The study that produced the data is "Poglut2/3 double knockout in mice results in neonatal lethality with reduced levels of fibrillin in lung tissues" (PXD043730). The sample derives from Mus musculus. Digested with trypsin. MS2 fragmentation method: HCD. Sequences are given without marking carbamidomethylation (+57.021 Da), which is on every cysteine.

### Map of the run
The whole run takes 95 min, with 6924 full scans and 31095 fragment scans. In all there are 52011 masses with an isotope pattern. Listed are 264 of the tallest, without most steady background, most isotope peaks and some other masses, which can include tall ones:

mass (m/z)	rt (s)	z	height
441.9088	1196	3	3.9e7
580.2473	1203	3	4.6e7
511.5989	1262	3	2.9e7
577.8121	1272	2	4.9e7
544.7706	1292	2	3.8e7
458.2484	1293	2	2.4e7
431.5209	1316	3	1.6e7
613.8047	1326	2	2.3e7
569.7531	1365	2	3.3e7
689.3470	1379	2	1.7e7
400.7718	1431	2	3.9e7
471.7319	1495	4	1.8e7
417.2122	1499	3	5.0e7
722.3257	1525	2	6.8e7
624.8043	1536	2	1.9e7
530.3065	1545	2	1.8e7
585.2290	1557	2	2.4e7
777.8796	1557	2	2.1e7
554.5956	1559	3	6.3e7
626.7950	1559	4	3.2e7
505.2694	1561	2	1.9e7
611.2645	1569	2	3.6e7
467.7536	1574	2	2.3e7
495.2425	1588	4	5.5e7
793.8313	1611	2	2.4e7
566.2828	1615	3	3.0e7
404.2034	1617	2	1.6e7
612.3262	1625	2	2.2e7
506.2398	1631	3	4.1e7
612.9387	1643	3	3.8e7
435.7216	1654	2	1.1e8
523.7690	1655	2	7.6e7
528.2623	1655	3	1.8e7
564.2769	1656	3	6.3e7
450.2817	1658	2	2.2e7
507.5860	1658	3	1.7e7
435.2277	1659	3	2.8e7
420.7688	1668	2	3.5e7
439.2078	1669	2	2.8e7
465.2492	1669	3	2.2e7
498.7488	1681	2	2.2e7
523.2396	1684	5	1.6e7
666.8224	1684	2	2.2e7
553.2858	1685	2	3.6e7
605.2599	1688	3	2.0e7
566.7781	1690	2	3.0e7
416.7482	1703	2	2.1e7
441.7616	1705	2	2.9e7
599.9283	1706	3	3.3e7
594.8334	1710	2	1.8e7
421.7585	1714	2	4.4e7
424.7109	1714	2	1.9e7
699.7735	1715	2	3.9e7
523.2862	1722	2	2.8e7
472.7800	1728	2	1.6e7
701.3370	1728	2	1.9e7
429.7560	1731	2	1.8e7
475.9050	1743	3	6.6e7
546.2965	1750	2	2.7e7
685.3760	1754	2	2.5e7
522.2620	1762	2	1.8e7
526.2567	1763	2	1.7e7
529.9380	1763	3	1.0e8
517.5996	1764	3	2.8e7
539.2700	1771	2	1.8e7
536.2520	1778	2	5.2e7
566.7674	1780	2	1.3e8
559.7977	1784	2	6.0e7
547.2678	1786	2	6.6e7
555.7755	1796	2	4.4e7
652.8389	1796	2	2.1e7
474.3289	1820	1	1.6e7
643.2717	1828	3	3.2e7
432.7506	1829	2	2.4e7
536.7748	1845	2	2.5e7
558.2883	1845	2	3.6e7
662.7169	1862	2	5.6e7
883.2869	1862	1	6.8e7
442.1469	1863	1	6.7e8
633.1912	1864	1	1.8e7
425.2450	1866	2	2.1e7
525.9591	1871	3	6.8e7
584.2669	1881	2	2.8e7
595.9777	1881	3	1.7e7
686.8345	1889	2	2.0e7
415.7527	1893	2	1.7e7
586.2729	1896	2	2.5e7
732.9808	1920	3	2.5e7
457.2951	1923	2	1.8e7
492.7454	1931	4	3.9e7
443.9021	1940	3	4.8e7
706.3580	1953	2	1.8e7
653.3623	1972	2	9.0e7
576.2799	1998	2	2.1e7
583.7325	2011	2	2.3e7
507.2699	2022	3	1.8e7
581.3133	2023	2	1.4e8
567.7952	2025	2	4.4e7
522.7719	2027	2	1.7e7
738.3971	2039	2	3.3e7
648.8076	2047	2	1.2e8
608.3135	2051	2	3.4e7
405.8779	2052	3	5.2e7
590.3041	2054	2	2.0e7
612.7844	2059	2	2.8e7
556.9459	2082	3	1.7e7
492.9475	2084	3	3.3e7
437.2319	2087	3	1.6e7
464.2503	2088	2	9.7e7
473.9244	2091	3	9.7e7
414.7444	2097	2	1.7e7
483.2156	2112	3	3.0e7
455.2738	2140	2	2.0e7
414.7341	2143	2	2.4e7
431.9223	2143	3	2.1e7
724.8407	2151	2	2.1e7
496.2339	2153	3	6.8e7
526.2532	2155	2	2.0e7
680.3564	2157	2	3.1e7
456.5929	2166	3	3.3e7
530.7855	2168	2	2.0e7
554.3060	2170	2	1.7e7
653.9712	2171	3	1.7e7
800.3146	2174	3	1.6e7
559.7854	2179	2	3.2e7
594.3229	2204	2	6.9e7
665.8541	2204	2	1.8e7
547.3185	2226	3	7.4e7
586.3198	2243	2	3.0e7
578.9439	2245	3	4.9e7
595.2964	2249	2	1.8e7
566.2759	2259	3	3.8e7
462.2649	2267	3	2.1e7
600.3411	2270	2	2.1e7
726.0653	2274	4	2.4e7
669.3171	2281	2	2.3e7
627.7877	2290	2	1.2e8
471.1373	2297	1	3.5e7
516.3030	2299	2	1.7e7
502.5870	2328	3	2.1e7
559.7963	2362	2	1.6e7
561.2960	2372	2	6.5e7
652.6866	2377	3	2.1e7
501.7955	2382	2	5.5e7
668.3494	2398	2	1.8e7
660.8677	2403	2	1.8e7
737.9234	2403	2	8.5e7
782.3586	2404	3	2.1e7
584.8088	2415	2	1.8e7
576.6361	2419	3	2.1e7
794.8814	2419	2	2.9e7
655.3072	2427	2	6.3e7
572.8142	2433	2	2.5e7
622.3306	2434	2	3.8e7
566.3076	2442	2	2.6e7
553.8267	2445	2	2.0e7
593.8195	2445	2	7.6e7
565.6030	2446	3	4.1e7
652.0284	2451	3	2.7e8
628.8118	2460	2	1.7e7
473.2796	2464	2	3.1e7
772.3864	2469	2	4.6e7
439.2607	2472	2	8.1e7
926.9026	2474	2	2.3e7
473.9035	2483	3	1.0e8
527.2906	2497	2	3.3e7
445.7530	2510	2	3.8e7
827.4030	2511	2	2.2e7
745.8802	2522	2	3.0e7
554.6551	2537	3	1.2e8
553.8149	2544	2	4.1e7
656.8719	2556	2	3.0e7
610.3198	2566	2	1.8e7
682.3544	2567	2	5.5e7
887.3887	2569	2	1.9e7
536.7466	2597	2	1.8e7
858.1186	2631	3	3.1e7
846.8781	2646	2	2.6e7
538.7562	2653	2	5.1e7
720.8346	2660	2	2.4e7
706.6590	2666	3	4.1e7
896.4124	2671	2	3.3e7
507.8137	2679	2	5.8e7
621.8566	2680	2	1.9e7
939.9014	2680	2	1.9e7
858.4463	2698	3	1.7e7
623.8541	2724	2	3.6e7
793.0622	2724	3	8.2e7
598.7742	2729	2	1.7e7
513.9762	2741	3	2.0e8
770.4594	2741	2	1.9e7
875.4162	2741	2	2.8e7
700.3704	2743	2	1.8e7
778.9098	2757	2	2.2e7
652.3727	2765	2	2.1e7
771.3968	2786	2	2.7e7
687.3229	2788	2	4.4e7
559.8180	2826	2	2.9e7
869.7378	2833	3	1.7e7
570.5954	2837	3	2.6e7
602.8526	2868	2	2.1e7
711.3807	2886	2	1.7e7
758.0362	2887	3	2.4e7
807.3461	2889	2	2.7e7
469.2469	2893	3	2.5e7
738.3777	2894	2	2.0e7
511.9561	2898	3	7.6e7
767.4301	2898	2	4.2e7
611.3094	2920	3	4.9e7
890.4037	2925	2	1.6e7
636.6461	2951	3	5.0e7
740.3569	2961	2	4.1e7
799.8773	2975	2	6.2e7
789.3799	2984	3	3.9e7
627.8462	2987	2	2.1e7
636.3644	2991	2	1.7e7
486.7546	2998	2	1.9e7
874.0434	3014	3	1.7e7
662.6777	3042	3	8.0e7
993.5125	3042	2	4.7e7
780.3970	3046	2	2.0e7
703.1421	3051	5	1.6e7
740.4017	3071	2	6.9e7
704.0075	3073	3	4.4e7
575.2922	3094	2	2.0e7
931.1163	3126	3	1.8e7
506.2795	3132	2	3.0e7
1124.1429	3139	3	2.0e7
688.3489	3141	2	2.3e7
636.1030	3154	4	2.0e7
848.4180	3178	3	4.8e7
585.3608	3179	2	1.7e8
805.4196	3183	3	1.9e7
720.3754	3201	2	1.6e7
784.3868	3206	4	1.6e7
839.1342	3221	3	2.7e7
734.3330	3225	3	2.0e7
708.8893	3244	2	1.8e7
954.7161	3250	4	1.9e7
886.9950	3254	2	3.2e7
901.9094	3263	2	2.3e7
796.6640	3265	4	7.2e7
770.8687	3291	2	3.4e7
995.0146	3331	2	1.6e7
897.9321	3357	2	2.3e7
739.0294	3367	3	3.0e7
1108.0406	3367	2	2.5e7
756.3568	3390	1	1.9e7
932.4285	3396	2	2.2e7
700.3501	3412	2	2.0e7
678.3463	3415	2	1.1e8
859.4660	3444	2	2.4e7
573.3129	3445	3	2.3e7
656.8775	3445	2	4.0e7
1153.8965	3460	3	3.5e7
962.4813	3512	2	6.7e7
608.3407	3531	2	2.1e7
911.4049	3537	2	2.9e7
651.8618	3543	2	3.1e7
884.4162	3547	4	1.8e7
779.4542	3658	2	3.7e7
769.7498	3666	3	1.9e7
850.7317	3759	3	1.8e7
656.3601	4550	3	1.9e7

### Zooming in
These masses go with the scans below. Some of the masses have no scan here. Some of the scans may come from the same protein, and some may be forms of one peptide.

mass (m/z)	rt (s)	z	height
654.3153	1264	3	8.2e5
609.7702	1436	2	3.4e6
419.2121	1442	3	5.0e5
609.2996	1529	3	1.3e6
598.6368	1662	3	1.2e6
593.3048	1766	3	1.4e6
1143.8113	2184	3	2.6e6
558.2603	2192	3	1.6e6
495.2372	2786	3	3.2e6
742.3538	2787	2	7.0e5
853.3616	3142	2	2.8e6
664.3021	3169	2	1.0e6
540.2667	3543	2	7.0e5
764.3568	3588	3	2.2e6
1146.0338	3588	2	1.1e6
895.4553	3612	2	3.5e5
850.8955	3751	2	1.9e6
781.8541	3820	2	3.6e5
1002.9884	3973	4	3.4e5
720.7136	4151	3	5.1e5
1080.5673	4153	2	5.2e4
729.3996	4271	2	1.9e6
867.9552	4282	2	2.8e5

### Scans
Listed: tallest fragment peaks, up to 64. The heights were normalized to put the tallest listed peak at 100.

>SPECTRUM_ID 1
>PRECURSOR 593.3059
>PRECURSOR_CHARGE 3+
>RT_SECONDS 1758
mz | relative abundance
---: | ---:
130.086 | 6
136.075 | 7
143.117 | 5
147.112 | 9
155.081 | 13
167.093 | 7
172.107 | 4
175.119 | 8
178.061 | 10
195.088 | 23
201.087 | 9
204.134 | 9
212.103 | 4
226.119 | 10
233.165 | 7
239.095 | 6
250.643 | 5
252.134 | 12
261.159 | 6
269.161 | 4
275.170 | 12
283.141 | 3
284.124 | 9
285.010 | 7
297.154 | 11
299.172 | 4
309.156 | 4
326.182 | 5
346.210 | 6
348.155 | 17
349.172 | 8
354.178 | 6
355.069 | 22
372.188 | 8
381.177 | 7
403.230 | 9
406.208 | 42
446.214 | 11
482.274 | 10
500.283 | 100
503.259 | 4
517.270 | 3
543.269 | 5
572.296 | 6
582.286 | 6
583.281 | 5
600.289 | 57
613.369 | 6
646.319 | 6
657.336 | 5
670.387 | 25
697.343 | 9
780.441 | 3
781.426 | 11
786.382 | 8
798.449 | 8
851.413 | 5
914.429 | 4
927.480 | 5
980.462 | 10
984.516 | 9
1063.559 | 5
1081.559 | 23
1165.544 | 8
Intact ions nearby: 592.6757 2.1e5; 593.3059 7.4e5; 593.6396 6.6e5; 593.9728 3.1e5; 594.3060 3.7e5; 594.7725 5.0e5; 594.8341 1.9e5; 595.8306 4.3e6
Top hit: GHPGPPGPPGEQGLPGAAGK
P(correct): 99%
Not ruled out: none found
From: Collagen alpha-1(V) chain (Col5a1, O88207) (or a close relative)
What each peak is: y1 = 147.11, y2 = 204.13, y3 = 275.17, y4 = 346.21, y5 = 403.23, y6 = 500.28, y6^2+ = 250.64, y7 = 613.37, y8 = 670.39, y9 = 798.45, y10 = 927.48, y11 = 984.52, y12 = 1081.56, b2 = 195.09, b5 = 446.21, b6 = 543.27, b7 = 600.29, b8 = 697.34, b8^2+ = 349.17, b10 = 851.41, b11 = 980.46, b13 = 1165.54, b13^2+ = 583.28, y1-NH3 = 130.09, y9-NH3 = 781.43, y12-H2O = 1063.56, b7-H2O = 582.29, a2 = 167.09, a7 = 572.30, PG internal = 155.08, PGA internal = 226.12, PGP internal = 252.13, PGE internal = 284.12, PGAA internal = 297.15, QGL internal = 299.17, GPPG internal = 309.16, PGAAG internal = 354.18, PPGE internal = 381.18, PGPPG internal = 406.21, PGPPGP internal = 503.26

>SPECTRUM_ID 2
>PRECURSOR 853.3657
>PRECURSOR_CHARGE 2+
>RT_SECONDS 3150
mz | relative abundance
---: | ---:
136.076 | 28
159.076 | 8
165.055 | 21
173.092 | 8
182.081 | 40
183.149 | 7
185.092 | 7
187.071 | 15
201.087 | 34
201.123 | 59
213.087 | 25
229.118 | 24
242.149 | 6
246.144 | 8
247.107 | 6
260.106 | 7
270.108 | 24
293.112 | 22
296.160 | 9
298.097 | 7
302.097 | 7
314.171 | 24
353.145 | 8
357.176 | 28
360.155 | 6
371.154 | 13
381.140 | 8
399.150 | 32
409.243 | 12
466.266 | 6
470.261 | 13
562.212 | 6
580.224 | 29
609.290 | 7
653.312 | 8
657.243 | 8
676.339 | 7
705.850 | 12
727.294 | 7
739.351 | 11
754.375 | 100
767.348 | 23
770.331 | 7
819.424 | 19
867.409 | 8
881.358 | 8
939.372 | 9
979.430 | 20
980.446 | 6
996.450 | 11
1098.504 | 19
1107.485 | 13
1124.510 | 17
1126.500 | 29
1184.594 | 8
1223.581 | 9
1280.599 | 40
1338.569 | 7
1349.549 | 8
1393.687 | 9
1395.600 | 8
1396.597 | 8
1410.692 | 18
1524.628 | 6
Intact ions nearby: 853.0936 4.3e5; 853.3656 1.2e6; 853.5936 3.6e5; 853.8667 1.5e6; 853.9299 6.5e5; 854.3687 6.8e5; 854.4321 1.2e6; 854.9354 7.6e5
Top hit: DLQLCHPDFPDGEY
P(correct): 99%
Not ruled out: none found
From: Collagen alpha-1(V) chain (Col5a1, O88207)
What each peak is: y1 = 182.08, y5 = 580.22, y6 = 727.29, y8 = 939.37, y11 = 1349.55, b2 = 229.12, b3 = 357.18, b4 = 470.26, b6 = 767.35, b8 = 979.43, b9 = 1126.50, b11 = 1338.57, b12 = 1395.60, b13 = 1524.63, y2-H2O = 293.11, y5-H2O = 562.21, a2 = 201.12, a6 = 739.35, a9 = 1098.50, PDG internal = 270.11, DGE internal = 302.10, PDF internal = 360.16, PDGE internal = 399.15, imm(Y) = 136.08, b12 13C = 1396.60

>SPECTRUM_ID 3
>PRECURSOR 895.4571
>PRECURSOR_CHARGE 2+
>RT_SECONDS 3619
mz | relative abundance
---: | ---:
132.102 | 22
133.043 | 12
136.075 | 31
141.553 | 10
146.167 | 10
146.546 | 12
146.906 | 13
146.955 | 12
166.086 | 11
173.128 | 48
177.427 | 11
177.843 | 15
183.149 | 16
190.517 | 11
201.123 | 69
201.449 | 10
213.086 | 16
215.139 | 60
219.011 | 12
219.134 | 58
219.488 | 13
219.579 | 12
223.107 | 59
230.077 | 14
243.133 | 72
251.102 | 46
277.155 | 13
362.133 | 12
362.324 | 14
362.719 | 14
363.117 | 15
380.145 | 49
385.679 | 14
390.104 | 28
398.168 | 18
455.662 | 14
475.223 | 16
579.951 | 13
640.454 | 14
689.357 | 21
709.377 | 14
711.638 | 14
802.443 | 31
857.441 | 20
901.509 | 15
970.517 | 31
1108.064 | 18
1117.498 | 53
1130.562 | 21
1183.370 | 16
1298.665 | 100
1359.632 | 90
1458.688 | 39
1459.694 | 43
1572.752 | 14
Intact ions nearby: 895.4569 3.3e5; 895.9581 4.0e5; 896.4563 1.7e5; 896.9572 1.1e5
Top hit: IETELRDICNDVLSL
P(correct): 99%
Not ruled out: none found
From: 14-3-3 protein zeta/delta (Ywhaz, P63101)
What each peak is: y1 = 132.10, y2 = 219.13, b2 = 243.13, b7 = 857.44, b8 = 970.52, b9 = 1130.56, b11 = 1359.63, b12 = 1458.69, y2-H2O = 201.12, a2 = 215.14, CND internal = 390.10, imm(C(cam)) = 133.04, b12 13C = 1459.69

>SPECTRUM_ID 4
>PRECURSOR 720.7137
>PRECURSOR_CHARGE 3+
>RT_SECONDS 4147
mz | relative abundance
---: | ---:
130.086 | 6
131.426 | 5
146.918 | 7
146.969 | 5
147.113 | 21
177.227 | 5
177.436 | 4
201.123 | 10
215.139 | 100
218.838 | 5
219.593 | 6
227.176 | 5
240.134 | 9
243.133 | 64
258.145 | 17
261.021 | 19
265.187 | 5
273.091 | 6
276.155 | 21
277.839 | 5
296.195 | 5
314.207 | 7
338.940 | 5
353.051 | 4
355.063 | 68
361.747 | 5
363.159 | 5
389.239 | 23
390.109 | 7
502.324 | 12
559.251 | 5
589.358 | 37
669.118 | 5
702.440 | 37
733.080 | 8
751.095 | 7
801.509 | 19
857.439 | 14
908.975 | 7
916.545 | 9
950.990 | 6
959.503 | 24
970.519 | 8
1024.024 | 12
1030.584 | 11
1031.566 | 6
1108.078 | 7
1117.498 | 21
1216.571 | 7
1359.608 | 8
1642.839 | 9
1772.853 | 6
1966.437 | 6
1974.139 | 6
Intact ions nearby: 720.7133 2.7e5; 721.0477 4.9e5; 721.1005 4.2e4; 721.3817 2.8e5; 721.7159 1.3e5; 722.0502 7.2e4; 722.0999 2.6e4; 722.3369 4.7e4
Relative to scan 3, the neutral mass is about 370.22 Da heavier. Recurring here: that scan's b2, b7, b8 and b11. Moved by the same mass: scan 3's y1 to 502.32 (y4 here), y2 to 589.36 (y5 here).
Top hit: IETELRDICNDVLSLLEK
P(correct): 99%
Not ruled out: none found
From: 14-3-3 protein zeta/delta (Ywhaz, P63101)
What each peak is: y1 = 147.11, y2 = 276.16, y3 = 389.24, y4 = 502.32, y5 = 589.36, y6 = 702.44, y7 = 801.51, y8 = 916.55, y9 = 1030.58, y15^2+ = 908.98, y16^2+ = 959.50, y17^2+ = 1024.02, b2 = 243.13, b7 = 857.44, b8 = 970.52, b11 = 1359.61, y1-NH3 = 130.09, y2-H2O = 258.15, y16-NH3^2+ = 950.99, a2 = 215.14, LS internal = 201.12, LL internal = 227.18, LSL-H2O internal = 296.20, LSL internal = 314.21, CND internal = 390.11

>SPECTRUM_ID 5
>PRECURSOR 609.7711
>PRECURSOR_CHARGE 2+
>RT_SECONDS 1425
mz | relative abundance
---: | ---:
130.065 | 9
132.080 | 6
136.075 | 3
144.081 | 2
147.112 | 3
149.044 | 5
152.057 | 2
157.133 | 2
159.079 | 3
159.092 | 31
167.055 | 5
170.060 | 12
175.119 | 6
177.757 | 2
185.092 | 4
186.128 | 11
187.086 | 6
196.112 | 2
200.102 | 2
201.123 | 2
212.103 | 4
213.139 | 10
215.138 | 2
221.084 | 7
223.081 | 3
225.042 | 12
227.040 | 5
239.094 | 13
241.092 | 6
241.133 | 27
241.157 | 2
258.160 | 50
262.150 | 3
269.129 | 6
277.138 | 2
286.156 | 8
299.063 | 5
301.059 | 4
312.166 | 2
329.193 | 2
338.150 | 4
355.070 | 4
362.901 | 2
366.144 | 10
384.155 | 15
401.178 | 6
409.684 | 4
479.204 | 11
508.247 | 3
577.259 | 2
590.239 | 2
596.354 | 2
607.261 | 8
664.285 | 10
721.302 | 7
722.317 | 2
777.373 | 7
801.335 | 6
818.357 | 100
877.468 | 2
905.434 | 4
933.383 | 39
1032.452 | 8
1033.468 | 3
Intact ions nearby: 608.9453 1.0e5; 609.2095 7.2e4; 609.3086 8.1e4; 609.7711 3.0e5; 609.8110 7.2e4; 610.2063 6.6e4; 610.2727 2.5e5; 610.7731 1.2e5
Top hit: WVDPNQGCSR
P(correct): 99%
Not ruled out: none found
From: Collagen alpha-1(V) chain (Col5a1, O88207)
What each peak is: y1 = 175.12, y2 = 262.15, y4 = 479.20, y5 = 607.26, y6 = 721.30, y7 = 818.36, y7^2+ = 409.68, y8 = 933.38, y9 = 1032.45, b2 = 286.16, b3 = 401.18, y5-NH3 = 590.24, y7-NH3 = 801.34, a2 = 258.16, PN internal = 212.10, imm(W) = 159.09

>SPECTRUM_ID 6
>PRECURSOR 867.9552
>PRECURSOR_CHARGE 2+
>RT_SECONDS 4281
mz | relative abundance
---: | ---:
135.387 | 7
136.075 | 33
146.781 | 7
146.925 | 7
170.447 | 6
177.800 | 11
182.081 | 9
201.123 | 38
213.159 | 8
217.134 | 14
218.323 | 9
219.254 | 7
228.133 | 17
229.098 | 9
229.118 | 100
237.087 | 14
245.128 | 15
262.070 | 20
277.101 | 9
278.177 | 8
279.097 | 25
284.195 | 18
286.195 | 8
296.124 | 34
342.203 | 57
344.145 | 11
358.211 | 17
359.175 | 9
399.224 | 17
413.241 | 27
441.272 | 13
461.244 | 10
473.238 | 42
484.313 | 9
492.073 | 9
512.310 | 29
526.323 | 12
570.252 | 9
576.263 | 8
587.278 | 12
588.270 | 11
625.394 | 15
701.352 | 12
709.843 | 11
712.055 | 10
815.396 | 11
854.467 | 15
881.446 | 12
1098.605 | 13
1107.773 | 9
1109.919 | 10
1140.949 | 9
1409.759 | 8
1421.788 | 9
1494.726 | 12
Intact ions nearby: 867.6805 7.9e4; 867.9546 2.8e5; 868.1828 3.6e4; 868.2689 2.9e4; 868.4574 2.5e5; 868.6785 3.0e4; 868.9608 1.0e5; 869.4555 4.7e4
Top hit: VEIVAINDPFIDLNY
P(correct): 99%
Not ruled out: none found
From: Glyceraldehyde-3-phosphate dehydrogenase (Gapdh, P16858)
What each peak is: y1 = 182.08, y2 = 296.12, y7 = 881.45, b2 = 229.12, b3 = 342.20, b4 = 441.27, b5 = 512.31, b6 = 625.39, b8 = 854.47, y2-NH3 = 279.10, b13-H2O = 1421.79, a2 = 201.12, a5 = 484.31, IV internal = 213.16, PF-CO internal = 217.13, IN internal = 228.13, PF internal = 245.13, IVA internal = 284.20, PFI internal = 358.21, EIVA internal = 413.24, DPFI internal = 473.24, imm(Y) = 136.08

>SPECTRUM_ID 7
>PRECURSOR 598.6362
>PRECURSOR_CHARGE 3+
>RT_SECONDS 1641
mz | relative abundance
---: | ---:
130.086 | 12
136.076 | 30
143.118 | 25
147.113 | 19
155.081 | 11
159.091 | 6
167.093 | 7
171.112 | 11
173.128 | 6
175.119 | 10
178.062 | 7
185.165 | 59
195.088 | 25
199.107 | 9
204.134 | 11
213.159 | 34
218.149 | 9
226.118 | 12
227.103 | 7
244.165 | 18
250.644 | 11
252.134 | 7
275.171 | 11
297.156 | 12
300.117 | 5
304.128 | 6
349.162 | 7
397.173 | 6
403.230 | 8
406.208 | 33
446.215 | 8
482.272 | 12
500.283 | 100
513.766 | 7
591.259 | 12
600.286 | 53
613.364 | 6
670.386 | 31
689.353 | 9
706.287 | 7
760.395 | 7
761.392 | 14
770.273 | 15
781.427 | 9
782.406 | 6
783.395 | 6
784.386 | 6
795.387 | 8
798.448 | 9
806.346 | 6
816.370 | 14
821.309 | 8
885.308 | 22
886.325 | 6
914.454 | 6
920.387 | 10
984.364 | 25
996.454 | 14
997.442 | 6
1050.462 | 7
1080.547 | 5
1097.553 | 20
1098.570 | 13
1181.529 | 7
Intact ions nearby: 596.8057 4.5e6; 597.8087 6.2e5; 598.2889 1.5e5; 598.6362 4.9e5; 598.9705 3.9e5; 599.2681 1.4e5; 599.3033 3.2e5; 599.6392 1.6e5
Compared with scan 1, this peptide measures about 15.99 Da heavier. Recurring here: scan 1's y2, y3, y5, y6, y6^2+, y7, y8 and y9. Moved by the same mass: that scan's b11 to 996.45, b13 to 1181.53, y12 to 1097.55.
Top hit: GHPGPPGPP(+15.99)GEQGLPGAAGK
P(correct): 70%
Not ruled out: none found
From: Collagen alpha-1(V) chain (Col5a1, O88207) (or a close relative), if the peptide is right
What each peak is: y1 = 147.11, y2 = 204.13, y3 = 275.17, y5 = 403.23, y6 = 500.28, y6^2+ = 250.64, y7 = 613.36, y8 = 670.39, y9 = 798.45, y12 = 1097.55, b2 = 195.09, b4 = 349.16, b5 = 446.22, b7 = 600.29, b11 = 996.45, b13 = 1181.53, y1-NH3 = 130.09, y9-NH3 = 781.43, a2 = 167.09, GL-CO internal = 143.12, PG internal = 155.08, GL internal = 171.11, PGA internal = 226.12, PGP internal = 252.13, PGAA internal = 297.16, P(+15.99)GE internal = 300.12, PP(+15.99)GE internal = 397.17, PGPPG internal = 406.21

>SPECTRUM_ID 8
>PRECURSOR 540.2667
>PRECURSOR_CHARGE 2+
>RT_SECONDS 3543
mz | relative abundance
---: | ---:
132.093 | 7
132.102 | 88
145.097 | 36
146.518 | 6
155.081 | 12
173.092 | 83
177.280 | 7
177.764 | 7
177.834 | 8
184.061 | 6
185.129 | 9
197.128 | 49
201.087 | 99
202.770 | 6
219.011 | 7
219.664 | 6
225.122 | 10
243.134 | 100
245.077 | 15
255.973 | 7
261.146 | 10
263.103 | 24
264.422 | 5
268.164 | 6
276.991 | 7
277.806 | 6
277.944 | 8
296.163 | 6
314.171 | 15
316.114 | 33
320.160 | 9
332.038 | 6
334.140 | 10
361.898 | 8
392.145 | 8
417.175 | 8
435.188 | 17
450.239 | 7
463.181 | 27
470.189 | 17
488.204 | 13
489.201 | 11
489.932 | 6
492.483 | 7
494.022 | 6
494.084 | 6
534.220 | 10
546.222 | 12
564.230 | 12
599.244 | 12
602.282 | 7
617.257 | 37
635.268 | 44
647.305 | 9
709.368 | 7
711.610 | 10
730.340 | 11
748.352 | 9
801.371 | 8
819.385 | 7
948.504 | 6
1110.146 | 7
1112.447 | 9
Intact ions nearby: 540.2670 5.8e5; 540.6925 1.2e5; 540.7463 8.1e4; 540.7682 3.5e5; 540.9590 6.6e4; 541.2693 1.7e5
Top hit: TAFDEAIAEL
P(correct): 99%
Not ruled out: none found
From: 14-3-3 protein zeta/delta (Ywhaz, P63101) (or a close relative)
What each peak is: y1 = 132.10, y2 = 261.15, b2 = 173.09, b3 = 320.16, b4 = 435.19, b5 = 564.23, b6 = 635.27, b7 = 748.35, b8 = 819.39, y2-H2O = 243.13, y3-H2O = 314.17, b2-H2O = 155.08, b4-H2O = 417.18, b5-H2O = 546.22, b6-H2O = 617.26, b7-H2O = 730.34, b8-H2O = 801.37, a2 = 145.10, AI internal = 185.13, EA internal = 201.09, DE internal = 245.08, FD internal = 263.10, DEA internal = 316.11, AFD internal = 334.14, FDE internal = 392.15, AFDE internal = 463.18

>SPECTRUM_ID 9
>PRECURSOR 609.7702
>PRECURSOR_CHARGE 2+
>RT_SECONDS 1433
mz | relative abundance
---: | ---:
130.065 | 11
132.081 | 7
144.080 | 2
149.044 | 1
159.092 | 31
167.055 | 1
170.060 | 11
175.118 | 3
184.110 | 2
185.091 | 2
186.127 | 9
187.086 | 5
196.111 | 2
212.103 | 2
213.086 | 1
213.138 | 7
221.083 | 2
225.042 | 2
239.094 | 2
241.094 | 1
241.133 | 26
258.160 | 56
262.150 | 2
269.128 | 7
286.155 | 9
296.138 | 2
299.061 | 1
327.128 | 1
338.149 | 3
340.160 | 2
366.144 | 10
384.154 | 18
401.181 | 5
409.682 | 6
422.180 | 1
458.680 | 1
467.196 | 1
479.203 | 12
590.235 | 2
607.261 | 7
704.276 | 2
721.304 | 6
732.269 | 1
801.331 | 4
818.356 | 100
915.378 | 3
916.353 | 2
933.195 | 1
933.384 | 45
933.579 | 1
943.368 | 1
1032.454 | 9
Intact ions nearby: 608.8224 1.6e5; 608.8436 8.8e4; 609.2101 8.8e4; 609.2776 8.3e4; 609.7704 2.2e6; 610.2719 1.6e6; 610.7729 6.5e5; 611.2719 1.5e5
The same precursor as scan 5 and at about the same time. The peaks in common include that scan's y2, y4, y5, y6, y7, y7^2+, y8 and y9.
Top hit: WVDPNQGCSR
P(correct): 99%
Not ruled out: none found
From: Collagen alpha-1(V) chain (Col5a1, O88207)
What each peak is: y1 = 175.12, y2 = 262.15, y3 = 422.18, y4 = 479.20, y5 = 607.26, y6 = 721.30, y7 = 818.36, y7^2+ = 409.68, y8 = 933.38, y8^2+ = 467.20, y9 = 1032.45, b2 = 286.16, b3 = 401.18, y5-NH3 = 590.24, y6-NH3 = 704.28, y7-NH3 = 801.33, y8-H2O = 915.38, y8-NH3 = 916.35, y8-NH3^2+ = 458.68, a2 = 258.16, DP-CO internal = 185.09, PN internal = 212.10, DP internal = 213.09, DPN internal = 327.13, PNQ internal = 340.16, imm(W) = 159.09

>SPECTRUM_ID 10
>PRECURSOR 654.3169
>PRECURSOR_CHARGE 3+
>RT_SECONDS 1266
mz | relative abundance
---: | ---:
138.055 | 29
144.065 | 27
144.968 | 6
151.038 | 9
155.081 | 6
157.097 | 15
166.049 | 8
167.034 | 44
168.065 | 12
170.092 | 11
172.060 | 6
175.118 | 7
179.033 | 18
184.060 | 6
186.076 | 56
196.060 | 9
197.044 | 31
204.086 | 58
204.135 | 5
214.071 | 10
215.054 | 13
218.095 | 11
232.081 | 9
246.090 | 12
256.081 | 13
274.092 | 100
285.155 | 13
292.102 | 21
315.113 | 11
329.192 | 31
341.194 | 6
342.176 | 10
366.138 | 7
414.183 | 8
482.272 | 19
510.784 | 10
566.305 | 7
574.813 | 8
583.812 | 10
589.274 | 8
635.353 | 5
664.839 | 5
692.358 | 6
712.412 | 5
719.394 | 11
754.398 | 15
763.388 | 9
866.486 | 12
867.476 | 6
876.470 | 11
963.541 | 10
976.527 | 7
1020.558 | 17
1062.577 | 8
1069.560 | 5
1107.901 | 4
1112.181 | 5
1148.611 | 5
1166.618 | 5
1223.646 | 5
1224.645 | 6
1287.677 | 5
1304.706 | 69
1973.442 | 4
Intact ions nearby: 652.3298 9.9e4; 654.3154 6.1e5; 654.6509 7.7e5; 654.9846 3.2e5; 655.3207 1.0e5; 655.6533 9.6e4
Top hit: GVQGPPGPT(+656.23)GKPGR
P(correct): 90%
Not ruled out: none found
From: Collagen alpha-1(V) chain (Col5a1, O88207)
What each peak is: y1 = 175.12, y3 = 329.19, y7 = 712.41, y9 = 866.49, y10 = 963.54, y10^2+ = 482.27, y11 = 1020.56, y11^2+ = 510.78, y12 = 1148.61, y12^2+ = 574.81, b2 = 157.10, b3 = 285.16, b4 = 342.18, b11 = 976.53, y12-NH3^2+ = 566.31, oxonium HexNAc fragment = 138.06, oxonium HexNAc fragment = 144.07, oxonium HexNAc-2H2O = 168.07, oxonium HexNAc-H2O = 186.08, oxonium HexNAc = 204.09, oxonium NeuAc-H2O = 274.09, oxonium NeuAc = 292.10, oxonium HexHexNAc = 366.14, Y1^2+ = 754.40, Y0 = 1304.71, GP internal = 155.08

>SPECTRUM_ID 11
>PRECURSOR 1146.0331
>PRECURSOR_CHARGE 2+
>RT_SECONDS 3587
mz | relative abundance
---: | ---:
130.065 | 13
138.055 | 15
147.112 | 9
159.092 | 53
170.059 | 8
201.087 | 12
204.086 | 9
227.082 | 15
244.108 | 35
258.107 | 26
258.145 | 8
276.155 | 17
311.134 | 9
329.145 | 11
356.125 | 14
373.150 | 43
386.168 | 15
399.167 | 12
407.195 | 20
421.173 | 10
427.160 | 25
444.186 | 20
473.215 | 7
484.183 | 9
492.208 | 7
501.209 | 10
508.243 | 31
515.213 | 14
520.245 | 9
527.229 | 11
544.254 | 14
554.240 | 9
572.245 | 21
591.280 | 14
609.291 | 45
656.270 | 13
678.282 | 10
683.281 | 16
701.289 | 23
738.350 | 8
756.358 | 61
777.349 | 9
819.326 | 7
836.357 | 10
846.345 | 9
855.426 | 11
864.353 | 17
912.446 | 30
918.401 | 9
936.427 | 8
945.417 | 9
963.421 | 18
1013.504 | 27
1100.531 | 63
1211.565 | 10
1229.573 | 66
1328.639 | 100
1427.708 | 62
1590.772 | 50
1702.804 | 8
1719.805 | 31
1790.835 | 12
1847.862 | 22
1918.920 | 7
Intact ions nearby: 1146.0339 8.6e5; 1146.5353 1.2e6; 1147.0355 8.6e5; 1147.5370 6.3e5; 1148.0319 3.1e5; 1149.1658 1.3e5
Top hit: WGEAGAEYVVESTGVFTTMEK
P(correct): 99%
Not ruled out: none found
From: Glyceraldehyde-3-phosphate dehydrogenase (Gapdh, P16858)
What each peak is: y1 = 147.11, y2 = 276.16, y3 = 407.20, y4 = 508.24, y5 = 609.29, y6 = 756.36, y7 = 855.43, y8 = 912.45, y9 = 1013.50, y10 = 1100.53, y11 = 1229.57, y12 = 1328.64, y13 = 1427.71, y14 = 1590.77, y15 = 1719.81, y16 = 1790.84, y17 = 1847.86, y18 = 1918.92, b2 = 244.11, b3 = 373.15, b4 = 444.19, b5 = 501.21, b6 = 572.25, b7 = 701.29, b8 = 864.35, b9 = 963.42, y2-H2O = 258.15, y5-H2O = 591.28, y6-H2O = 738.35, y11-H2O = 1211.57, b6-H2O = 554.24, b7-H2O = 683.28, b8-H2O = 846.35, b9-H2O = 945.42, a5 = 473.22, a6 = 544.25, a8 = 836.36, EA internal = 201.09, GEA internal = 258.11, EAGA internal = 329.15, GAEY internal = 421.17, imm(W) = 159.09

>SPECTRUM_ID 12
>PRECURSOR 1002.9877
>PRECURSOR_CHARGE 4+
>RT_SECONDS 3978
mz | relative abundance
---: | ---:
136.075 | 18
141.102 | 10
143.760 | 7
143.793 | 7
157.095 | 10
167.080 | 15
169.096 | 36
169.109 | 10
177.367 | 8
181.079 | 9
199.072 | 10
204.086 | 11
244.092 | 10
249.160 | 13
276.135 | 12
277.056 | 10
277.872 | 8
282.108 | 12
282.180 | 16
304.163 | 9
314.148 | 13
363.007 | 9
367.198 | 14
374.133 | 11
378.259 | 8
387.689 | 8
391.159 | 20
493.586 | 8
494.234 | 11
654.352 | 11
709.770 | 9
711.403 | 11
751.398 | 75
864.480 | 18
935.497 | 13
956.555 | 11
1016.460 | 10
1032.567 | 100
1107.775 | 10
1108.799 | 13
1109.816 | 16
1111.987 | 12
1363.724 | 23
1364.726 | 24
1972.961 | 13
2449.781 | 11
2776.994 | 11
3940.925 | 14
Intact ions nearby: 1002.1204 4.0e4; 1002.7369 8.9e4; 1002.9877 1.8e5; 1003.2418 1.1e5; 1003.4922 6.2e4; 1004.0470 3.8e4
Top hit: YLNQDYETLRNECLEAGALFQDPSFPALPSSLGYK selected as M+2
P(correct): 55%
Not ruled out: none found
From: Calpain-2 catalytic subunit (Capn2, O08529), if the peptide is right
What each peak is: y3 = 367.20, y6 = 654.35, y7 = 751.40, y8 = 864.48, y10 = 1032.57, y13 = 1363.72, a2 = 249.16, PAL internal = 282.18, FQD internal = 391.16, imm(Y) = 136.08, y13 13C = 1364.73

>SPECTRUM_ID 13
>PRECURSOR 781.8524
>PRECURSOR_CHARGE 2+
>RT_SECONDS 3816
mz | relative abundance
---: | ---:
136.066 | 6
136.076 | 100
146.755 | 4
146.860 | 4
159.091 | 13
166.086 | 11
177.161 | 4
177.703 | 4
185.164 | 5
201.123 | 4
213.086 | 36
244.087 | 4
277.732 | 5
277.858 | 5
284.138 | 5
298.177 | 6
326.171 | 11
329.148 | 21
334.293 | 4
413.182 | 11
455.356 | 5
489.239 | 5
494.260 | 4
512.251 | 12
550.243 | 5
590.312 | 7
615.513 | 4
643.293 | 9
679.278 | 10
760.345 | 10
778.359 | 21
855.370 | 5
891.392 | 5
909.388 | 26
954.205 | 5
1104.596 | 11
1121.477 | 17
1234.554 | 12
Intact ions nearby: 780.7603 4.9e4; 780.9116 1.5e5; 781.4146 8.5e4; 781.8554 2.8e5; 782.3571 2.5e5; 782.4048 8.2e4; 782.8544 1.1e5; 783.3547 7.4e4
Top hit: EHPWEVMPDLYF
P(correct): 99%
Not ruled out: none found
From: Small ribosomal subunit protein uS2 (Rpsa, P14206)
What each peak is: y1 = 166.09, y2 = 329.15, b4 = 550.24, b5 = 679.28, b6 = 778.36, b7 = 909.39, b9 = 1121.48, b10 = 1234.55, b6-H2O = 760.35, b7-H2O = 891.39, PD internal = 213.09, PW internal = 284.14, PDL internal = 326.17, PWE internal = 413.18, PWEV internal = 512.25, PWEVM internal = 643.29, imm(Y) = 136.08, imm(W) = 159.09

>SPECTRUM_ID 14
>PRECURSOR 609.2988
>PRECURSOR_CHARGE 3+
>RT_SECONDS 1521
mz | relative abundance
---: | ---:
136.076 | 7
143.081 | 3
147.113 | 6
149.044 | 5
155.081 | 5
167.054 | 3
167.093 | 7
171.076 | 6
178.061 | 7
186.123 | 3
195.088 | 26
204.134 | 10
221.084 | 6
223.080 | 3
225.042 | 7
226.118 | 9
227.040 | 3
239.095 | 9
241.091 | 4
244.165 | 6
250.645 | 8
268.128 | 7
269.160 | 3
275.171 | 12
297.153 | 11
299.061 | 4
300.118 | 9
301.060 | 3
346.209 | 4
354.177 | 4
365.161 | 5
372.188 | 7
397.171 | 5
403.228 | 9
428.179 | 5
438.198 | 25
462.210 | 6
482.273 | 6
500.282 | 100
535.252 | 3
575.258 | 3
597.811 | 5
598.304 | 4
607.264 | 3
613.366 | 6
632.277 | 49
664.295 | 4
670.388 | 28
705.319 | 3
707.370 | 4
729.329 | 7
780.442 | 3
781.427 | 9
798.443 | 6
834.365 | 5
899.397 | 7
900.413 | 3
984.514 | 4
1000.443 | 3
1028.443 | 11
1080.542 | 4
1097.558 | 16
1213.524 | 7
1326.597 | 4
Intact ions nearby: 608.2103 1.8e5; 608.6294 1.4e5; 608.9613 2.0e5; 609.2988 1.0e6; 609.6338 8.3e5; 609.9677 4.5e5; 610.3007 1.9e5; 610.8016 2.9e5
Against scan 1, this peptide measures about 47.98 Da heavier. The peaks in common include scan 1's y4, y5, y6, y6^2+, y7, y8, y9 and y11. Shifted by that mass, divided by the ion's charge: that scan's b10 to 899.40, b11 to 1028.44, b13 to 1213.52, b13^2+ to 607.26.
Top hit: GHP(+15.99)GPP(+15.99)GPP(+15.99)GEQGLPGAAGK
P(correct): 70%
Not ruled out: none found
From: Collagen alpha-1(V) chain (Col5a1, O88207) (or a close relative), if the peptide is right
What each peak is: y1 = 147.11, y2 = 204.13, y3 = 275.17, y4 = 346.21, y5 = 403.23, y6 = 500.28, y6^2+ = 250.65, y7 = 613.37, y8 = 670.39, y9 = 798.44, y11 = 984.51, y12 = 1097.56, y13^2+ = 597.81, b2 = 195.09, b4 = 365.16, b5 = 462.21, b6 = 575.26, b7 = 632.28, b8 = 729.33, b10 = 899.40, b11 = 1028.44, b13 = 1213.52, b13^2+ = 607.26, b14 = 1326.60, y2-H2O = 186.12, y9-NH3 = 781.43, y12-NH3 = 1080.54, a2 = 167.09, a11 = 1000.44, AA internal = 143.08, GP internal = 155.08, P(+15.99)G internal = 171.08, PGA internal = 226.12, P(+15.99)GP internal = 268.13, PGAA internal = 297.15, P(+15.99)GE internal = 300.12, PGAAG internal = 354.18, PP(+15.99)GE internal = 397.17, P(+15.99)GEQ internal = 428.18, P(+15.99)GPP(+15.99)G internal = 438.20, P(+15.99)GPP(+15.99)GP internal = 535.25

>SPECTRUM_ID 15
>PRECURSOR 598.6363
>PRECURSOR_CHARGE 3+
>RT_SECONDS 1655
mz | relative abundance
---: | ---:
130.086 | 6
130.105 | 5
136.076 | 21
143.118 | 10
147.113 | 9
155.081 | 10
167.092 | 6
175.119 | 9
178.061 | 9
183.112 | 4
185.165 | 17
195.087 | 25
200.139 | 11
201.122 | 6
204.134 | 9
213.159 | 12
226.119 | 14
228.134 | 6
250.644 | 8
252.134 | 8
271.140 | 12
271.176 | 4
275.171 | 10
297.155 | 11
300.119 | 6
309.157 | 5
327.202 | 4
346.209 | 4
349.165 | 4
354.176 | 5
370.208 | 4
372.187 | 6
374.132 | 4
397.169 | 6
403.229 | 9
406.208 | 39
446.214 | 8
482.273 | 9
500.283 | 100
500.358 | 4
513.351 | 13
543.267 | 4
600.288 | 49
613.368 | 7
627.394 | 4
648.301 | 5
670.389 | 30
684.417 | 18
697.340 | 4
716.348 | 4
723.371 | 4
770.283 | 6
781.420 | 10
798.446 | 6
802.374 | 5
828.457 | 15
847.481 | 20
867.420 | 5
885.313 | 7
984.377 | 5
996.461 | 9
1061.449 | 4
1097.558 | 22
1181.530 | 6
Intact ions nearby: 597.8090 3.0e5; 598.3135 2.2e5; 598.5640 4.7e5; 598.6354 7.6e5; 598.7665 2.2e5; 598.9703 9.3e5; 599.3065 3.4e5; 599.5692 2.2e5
Top hit: not identified

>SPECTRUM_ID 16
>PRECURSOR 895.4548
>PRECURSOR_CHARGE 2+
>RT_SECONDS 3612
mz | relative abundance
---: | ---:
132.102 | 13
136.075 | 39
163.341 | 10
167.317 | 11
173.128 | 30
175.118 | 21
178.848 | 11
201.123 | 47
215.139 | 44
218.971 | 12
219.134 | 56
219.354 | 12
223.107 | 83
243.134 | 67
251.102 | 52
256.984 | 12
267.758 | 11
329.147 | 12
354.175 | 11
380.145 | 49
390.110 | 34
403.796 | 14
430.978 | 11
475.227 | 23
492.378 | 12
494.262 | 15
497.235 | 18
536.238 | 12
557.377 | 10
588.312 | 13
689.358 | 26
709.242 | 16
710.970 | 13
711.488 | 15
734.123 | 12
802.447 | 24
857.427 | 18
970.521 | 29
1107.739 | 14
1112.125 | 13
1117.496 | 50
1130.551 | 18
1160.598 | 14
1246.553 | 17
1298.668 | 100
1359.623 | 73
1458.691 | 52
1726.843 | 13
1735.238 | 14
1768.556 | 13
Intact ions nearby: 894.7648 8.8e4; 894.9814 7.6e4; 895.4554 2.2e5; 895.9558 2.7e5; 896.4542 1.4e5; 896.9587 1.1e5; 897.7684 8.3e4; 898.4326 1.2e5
The same precursor as scan 3 and at about the same time. Shared peaks include that scan's b2, b8, b9, b11, b12, y1 and y2.
Top hit: IETELRDICNDVLSL
P(correct): 99%
Not ruled out: none found
From: 14-3-3 protein zeta/delta (Ywhaz, P63101)
What each peak is: y1 = 132.10, y2 = 219.13, b2 = 243.13, b8 = 970.52, b9 = 1130.55, b11 = 1359.62, b12 = 1458.69, y2-H2O = 201.12, a2 = 215.14, NDV internal = 329.15, CND internal = 390.11

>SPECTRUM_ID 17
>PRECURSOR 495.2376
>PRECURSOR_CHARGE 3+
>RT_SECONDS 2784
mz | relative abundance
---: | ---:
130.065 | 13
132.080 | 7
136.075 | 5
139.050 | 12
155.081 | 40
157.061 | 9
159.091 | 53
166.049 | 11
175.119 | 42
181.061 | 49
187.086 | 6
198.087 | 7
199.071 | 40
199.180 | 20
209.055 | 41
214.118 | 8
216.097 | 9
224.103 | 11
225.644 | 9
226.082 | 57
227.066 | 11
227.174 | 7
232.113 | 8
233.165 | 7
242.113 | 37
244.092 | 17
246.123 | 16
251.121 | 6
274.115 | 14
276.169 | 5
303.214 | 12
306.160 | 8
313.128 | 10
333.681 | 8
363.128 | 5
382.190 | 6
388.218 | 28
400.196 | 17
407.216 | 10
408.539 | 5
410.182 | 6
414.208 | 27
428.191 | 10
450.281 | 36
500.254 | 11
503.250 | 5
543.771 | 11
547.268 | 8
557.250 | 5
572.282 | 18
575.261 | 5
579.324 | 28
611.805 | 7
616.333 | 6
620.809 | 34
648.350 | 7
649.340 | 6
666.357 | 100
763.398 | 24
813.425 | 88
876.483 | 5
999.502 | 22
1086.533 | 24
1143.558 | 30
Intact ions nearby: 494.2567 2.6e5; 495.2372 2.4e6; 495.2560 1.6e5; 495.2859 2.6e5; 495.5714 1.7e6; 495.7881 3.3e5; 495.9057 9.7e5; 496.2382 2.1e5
Top hit: ENPGSWFSEFKR
P(correct): 99%
Not ruled out: none found
From: Collagen alpha-1(V) chain (Col5a1, O88207)
What each peak is: y1 = 175.12, y2 = 303.21, y3 = 450.28, y3^2+ = 225.64, y4 = 579.32, y5 = 666.36, y5^2+ = 333.68, y6 = 813.43, y6^2+ = 407.22, y7 = 999.50, y7^2+ = 500.25, y8 = 1086.53, y8^2+ = 543.77, y9 = 1143.56, y9^2+ = 572.28, y10^2+ = 620.81, y10^3+ = 414.21, b2 = 244.09, y5-H2O = 648.35, y10-H2O^2+ = 611.81, b2-H2O = 226.08, b2-NH3 = 227.07, a2 = 216.10, PG internal = 155.08, PGS-H2O internal = 224.10, PGS internal = 242.11, FK internal = 276.17, PGSW internal = 428.19, PGSWF internal = 575.26, imm(W) = 159.09

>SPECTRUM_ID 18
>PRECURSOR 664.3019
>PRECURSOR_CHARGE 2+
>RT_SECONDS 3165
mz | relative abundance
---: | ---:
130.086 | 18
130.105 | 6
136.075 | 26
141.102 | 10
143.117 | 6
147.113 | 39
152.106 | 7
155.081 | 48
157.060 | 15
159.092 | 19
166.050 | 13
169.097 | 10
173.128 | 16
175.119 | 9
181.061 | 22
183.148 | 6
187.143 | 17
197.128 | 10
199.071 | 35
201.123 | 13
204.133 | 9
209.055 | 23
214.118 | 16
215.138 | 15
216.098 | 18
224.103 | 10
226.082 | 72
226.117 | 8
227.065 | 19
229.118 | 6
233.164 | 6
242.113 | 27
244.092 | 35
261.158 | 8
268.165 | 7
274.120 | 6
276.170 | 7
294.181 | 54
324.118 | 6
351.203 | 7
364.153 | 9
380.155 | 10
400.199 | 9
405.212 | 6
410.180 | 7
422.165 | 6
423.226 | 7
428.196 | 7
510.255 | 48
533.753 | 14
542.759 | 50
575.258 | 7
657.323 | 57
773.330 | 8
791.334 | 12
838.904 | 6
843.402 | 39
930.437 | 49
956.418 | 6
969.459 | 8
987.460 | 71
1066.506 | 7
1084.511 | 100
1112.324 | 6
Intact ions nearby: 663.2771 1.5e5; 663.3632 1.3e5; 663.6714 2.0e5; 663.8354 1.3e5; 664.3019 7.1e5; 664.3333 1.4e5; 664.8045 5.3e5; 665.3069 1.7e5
Relative to scan 17, the neutral mass is about 156.10 Da lighter. Recurring here: scan 17's b2. Shifted by that mass: scan 17's y2 to 147.11 (y1 here), y3 to 294.18 (y2 here), y4 to 423.23 (y3 here), y5 to 510.26 (y4 here), y6 to 657.32 (y5 here).
Top hit: ENPGSWFSEFK
P(correct): 99%
Not ruled out: none found
From: Collagen alpha-1(V) chain (Col5a1, O88207)
What each peak is: y1 = 147.11, y2 = 294.18, y3 = 423.23, y4 = 510.26, y5 = 657.32, y6 = 843.40, y7 = 930.44, y8 = 987.46, y9 = 1084.51, y9^2+ = 542.76, b2 = 244.09, y1-NH3 = 130.09, y2-H2O = 276.17, y3-H2O = 405.21, y9-H2O = 1066.51, y9-H2O^2+ = 533.75, b2-H2O = 226.08, b2-NH3 = 227.07, b3-NH3 = 324.12, b4-H2O = 380.16, a2 = 216.10, PG internal = 155.08, PGS-H2O internal = 224.10, PGS internal = 242.11, SW internal = 274.12, FSE internal = 364.15, PGSWF internal = 575.26, imm(W) = 159.09

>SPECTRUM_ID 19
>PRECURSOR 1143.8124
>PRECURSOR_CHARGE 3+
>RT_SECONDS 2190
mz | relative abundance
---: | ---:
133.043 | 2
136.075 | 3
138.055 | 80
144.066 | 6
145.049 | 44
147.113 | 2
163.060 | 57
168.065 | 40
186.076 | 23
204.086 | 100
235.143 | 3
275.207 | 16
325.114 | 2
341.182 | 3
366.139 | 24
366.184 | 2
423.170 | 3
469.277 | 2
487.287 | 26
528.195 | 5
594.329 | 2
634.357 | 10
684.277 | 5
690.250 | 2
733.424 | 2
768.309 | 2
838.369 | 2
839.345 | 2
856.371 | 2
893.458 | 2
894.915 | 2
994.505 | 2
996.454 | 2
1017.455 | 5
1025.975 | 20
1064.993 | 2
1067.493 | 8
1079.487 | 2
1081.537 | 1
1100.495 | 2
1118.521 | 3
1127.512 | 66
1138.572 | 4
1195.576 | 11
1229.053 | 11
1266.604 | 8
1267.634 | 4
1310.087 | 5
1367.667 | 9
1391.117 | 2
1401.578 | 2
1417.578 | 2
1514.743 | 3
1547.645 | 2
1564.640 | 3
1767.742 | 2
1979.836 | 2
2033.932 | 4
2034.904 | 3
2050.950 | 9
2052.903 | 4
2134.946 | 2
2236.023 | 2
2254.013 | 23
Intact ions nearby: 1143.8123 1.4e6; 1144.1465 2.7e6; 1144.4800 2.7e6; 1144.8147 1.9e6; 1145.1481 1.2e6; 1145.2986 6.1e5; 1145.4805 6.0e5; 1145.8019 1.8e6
Top hit: VYCN(+1378.48)FTAGGSTCVFPDKK
P(correct): 90%
Not ruled out: none found
From: Collagen alpha-1(V) chain (Col5a1, O88207)
What each peak is: y1 = 147.11, y2 = 275.21, y4 = 487.29, y5 = 634.36, y6 = 733.42, y7 = 893.46, y8 = 994.51, y9 = 1081.54, y10 = 1138.57, y11 = 1195.58, y12 = 1266.60, y13 = 1367.67, y14 = 1514.74, y16^2+ = 894.92, b3 = 423.17, b5 = 684.28, b7 = 856.37, b13 = 1417.58, b14 = 1564.64, y4-H2O = 469.28, b6-NH3 = 768.31, b7-H2O = 838.37, b7-NH3 = 839.35, b14-NH3 = 1547.65, a2 = 235.14, oxonium HexNAc fragment = 138.06, oxonium HexNAc fragment = 144.07, oxonium HexNAc-2H2O = 168.07, oxonium HexNAc-H2O = 186.08, oxonium HexNAc = 204.09, oxonium HexHexNAc = 366.14, oxonium Hex2HexNAc = 528.20, Y0^2+ = 1025.98, Y1^2+ = 1127.51, Y2^2+ = 1229.05, Y3^2+ = 1310.09, Y4^2+ = 1391.12, Y0 = 2050.95, Y1 = 2254.01, PDK internal = 341.18, imm(C(cam)) = 133.04, imm(Y) = 136.08

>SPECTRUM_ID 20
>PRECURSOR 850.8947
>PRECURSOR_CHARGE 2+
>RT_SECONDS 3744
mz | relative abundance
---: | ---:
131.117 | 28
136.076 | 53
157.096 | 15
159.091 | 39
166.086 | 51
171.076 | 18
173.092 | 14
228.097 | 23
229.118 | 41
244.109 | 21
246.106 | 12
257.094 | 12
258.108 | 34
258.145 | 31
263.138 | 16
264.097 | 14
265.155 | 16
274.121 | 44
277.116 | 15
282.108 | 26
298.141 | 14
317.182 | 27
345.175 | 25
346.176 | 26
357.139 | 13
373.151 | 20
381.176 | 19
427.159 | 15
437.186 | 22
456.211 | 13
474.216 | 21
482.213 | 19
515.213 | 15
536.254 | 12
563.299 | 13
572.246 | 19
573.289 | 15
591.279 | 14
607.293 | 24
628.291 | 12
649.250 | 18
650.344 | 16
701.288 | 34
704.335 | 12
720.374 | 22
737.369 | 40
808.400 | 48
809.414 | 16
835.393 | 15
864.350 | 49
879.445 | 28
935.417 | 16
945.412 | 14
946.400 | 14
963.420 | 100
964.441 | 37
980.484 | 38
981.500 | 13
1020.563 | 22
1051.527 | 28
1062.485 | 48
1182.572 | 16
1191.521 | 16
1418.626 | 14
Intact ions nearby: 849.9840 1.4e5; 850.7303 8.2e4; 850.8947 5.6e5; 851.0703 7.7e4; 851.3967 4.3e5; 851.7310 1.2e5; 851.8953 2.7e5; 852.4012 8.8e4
Relative to scan 11, the neutral mass is about 590.28 Da lighter. Recurring here: scan 11's b2, b3, b6, b7, b8 and b9. Shifted by that mass: scan 11's y6 to 166.09 (y1 here), y7 to 265.16 (y2 here).
Top hit: WGEAGAEYVVESTGVF
P(correct): 99%
Not ruled out: none found
From: Glyceraldehyde-3-phosphate dehydrogenase (Gapdh, P16858)
What each peak is: y1 = 166.09, y2 = 265.16, b2 = 244.11, b3 = 373.15, b6 = 572.25, b7 = 701.29, b8 = 864.35, b9 = 963.42, b10 = 1062.49, b11 = 1191.52, y11-H2O = 1182.57, b9-H2O = 945.41, b14-H2O = 1418.63, STG-H2O internal = 228.10, STG internal = 246.11, GEA internal = 258.11, TGV internal = 258.15, STGV internal = 345.18, imm(Y) = 136.08, imm(W) = 159.09

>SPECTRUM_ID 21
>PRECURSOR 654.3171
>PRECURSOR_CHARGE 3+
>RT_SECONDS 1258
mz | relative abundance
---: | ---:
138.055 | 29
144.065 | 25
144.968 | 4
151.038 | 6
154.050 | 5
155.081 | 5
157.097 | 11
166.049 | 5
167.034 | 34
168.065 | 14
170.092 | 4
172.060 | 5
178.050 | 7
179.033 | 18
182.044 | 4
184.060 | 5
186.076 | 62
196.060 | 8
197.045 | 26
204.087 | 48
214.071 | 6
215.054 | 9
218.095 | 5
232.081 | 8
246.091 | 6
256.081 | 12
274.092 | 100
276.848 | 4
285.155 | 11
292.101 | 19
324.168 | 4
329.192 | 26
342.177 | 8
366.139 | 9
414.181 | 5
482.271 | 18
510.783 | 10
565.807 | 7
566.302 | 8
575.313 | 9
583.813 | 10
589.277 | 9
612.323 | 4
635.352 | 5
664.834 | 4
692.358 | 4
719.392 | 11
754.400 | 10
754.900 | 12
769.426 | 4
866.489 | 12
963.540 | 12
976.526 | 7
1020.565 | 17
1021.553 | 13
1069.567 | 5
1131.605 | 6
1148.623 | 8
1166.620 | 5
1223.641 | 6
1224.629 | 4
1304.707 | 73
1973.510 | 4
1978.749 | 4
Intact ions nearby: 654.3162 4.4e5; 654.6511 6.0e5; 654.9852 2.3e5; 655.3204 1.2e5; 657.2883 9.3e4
Top hit: GVQGPPGPT(+656.23)GKPGR
P(correct): 90%
Not ruled out: none found
From: Collagen alpha-1(V) chain (Col5a1, O88207)
What each peak is: y3 = 329.19, y8 = 769.43, y9 = 866.49, y10 = 963.54, y10^2+ = 482.27, y11 = 1020.57, y11^2+ = 510.78, y12 = 1148.62, b2 = 157.10, b3 = 285.16, b4 = 342.18, b11 = 976.53, b13^2+ = 565.81, y12-NH3 = 1131.61, y12-NH3^2+ = 566.30, b4-H2O = 324.17, oxonium HexNAc fragment = 138.06, oxonium HexNAc fragment = 144.07, oxonium HexNAc-2H2O = 168.07, oxonium HexNAc-H2O = 186.08, oxonium HexNAc = 204.09, oxonium NeuAc-H2O = 274.09, oxonium NeuAc = 292.10, oxonium HexHexNAc = 366.14, Y1^2+ = 754.40, Y0 = 1304.71, GP internal = 155.08, Y1^2+ 13C = 754.90

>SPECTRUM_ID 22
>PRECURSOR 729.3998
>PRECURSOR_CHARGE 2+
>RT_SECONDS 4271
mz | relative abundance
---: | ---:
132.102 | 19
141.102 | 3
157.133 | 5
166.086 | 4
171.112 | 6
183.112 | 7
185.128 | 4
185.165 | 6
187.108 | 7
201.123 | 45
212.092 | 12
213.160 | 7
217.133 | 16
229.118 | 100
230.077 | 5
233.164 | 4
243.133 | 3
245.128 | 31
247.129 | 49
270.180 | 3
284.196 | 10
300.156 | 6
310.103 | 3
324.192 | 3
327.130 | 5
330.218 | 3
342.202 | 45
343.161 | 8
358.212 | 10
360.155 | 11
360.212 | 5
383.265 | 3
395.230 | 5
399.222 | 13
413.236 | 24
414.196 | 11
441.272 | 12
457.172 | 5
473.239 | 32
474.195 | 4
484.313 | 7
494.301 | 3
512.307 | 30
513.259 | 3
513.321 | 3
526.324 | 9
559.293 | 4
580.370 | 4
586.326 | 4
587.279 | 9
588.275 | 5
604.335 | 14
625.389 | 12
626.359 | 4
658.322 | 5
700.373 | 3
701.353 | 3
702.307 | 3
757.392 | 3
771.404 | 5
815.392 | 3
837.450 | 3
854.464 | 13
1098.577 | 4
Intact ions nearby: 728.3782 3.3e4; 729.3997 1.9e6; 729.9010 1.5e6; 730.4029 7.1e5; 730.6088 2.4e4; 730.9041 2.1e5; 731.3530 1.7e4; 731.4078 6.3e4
Against scan 6, this peptide measures about 277.11 Da lighter. Recurring here: scan 6's b2, b3, b4, b5, b6 and b8. Moved by the same mass: scan 6's y7 to 604.34 (y5 here).
Top hit: VEIVAINDPFIDL
P(correct): 99%
Not ruled out: none found
From: Glyceraldehyde-3-phosphate dehydrogenase (Gapdh, P16858)
What each peak is: y1 = 132.10, y2 = 247.13, y3 = 360.21, y5 = 604.34, b2 = 229.12, b3 = 342.20, b4 = 441.27, b5 = 512.31, b6 = 625.39, b8 = 854.46, b10 = 1098.58, y5-H2O = 586.33, y6-H2O = 701.35, y7-H2O = 815.39, b3-H2O = 324.19, b5-H2O = 494.30, a2 = 201.12, a5 = 484.31, AI-CO internal = 157.13, VA internal = 171.11, AI internal = 185.13, IV-CO internal = 185.17, IV internal = 213.16, PF-CO internal = 217.13, ND internal = 230.08, EI internal = 243.13, PF internal = 245.13, IVA internal = 284.20, NDP internal = 327.13, IND internal = 343.16, PFI internal = 358.21, DPF internal = 360.16, EIVA internal = 413.24, AIND internal = 414.20, DPFI internal = 473.24, NDPF internal = 474.20

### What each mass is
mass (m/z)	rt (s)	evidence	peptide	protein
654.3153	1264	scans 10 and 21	GVQGPPGPT(+656.23)GKPGR	Col5a1
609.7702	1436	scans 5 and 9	WVDPNQGCSR	Col5a1
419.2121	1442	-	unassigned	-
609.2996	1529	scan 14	GHP(+15.99)GPP(+15.99)GPP(+15.99)GEQGLPGAAGK (uncertain)	Col5a1 (or a close relative), if the peptide is right
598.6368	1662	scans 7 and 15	GHPGPPGPP(+15.99)GEQGLPGAAGK (uncertain)	Col5a1 (or a close relative), if the peptide is right
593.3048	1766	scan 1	GHPGPPGPPGEQGLPGAAGK	Col5a1 (or a close relative)
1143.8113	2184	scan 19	VYCN(+1378.48)FTAGGSTCVFPDKK	Col5a1
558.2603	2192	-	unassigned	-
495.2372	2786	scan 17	ENPGSWFSEFKR	Col5a1
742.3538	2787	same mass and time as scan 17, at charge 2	ENPGSWFSEFKR	Col5a1
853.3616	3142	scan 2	DLQLCHPDFPDGEY	Col5a1
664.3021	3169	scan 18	ENPGSWFSEFK	Col5a1
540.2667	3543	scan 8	TAFDEAIAEL	Ywhaz (or a close relative)
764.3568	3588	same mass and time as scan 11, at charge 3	WGEAGAEYVVESTGVFTTMEK	Gapdh
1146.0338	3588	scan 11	WGEAGAEYVVESTGVFTTMEK	Gapdh
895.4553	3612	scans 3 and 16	IETELRDICNDVLSL	Ywhaz
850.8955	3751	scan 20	WGEAGAEYVVESTGVF	Gapdh
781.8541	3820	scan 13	EHPWEVMPDLYF	Rpsa
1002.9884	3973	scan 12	YLNQDYETLRNECLEAGALFQDPSFPALPSSLGYK selected as M+2 (uncertain)	Capn2, if the peptide is right
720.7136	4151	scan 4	IETELRDICNDVLSLLEK	Ywhaz
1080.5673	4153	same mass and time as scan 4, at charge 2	IETELRDICNDVLSLLEK	Ywhaz
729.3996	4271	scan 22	VEIVAINDPFIDL	Gapdh
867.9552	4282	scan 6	VEIVAINDPFIDLNY	Gapdh

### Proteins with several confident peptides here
- Scans 1, 2, 5, 9, 10, 17, 18, 19 and 21: 7 peptides of Collagen alpha-1(V) chain (Col5a1, O88207). These scans cover residues 595-608, 1015-1034, 1641-1664, 1669-1686 and 1698-1709 of its 1838 residues. 1 of the peptides could also come from a close relative. Scans 7 and 14 may belong here too.
- Scans 3, 4, 8 and 16: 3 peptides of 14-3-3 protein zeta/delta (Ywhaz, P63101). These scans cover residues 86-103 and 194-203 of its 245 residues. 1 of the peptides could also come from a close relative.
- Scans 6, 11, 20 and 22: 4 peptides of Glyceraldehyde-3-phosphate dehydrogenase (Gapdh, P16858). These scans cover residues 26-40 and 85-105 of its 333 residues.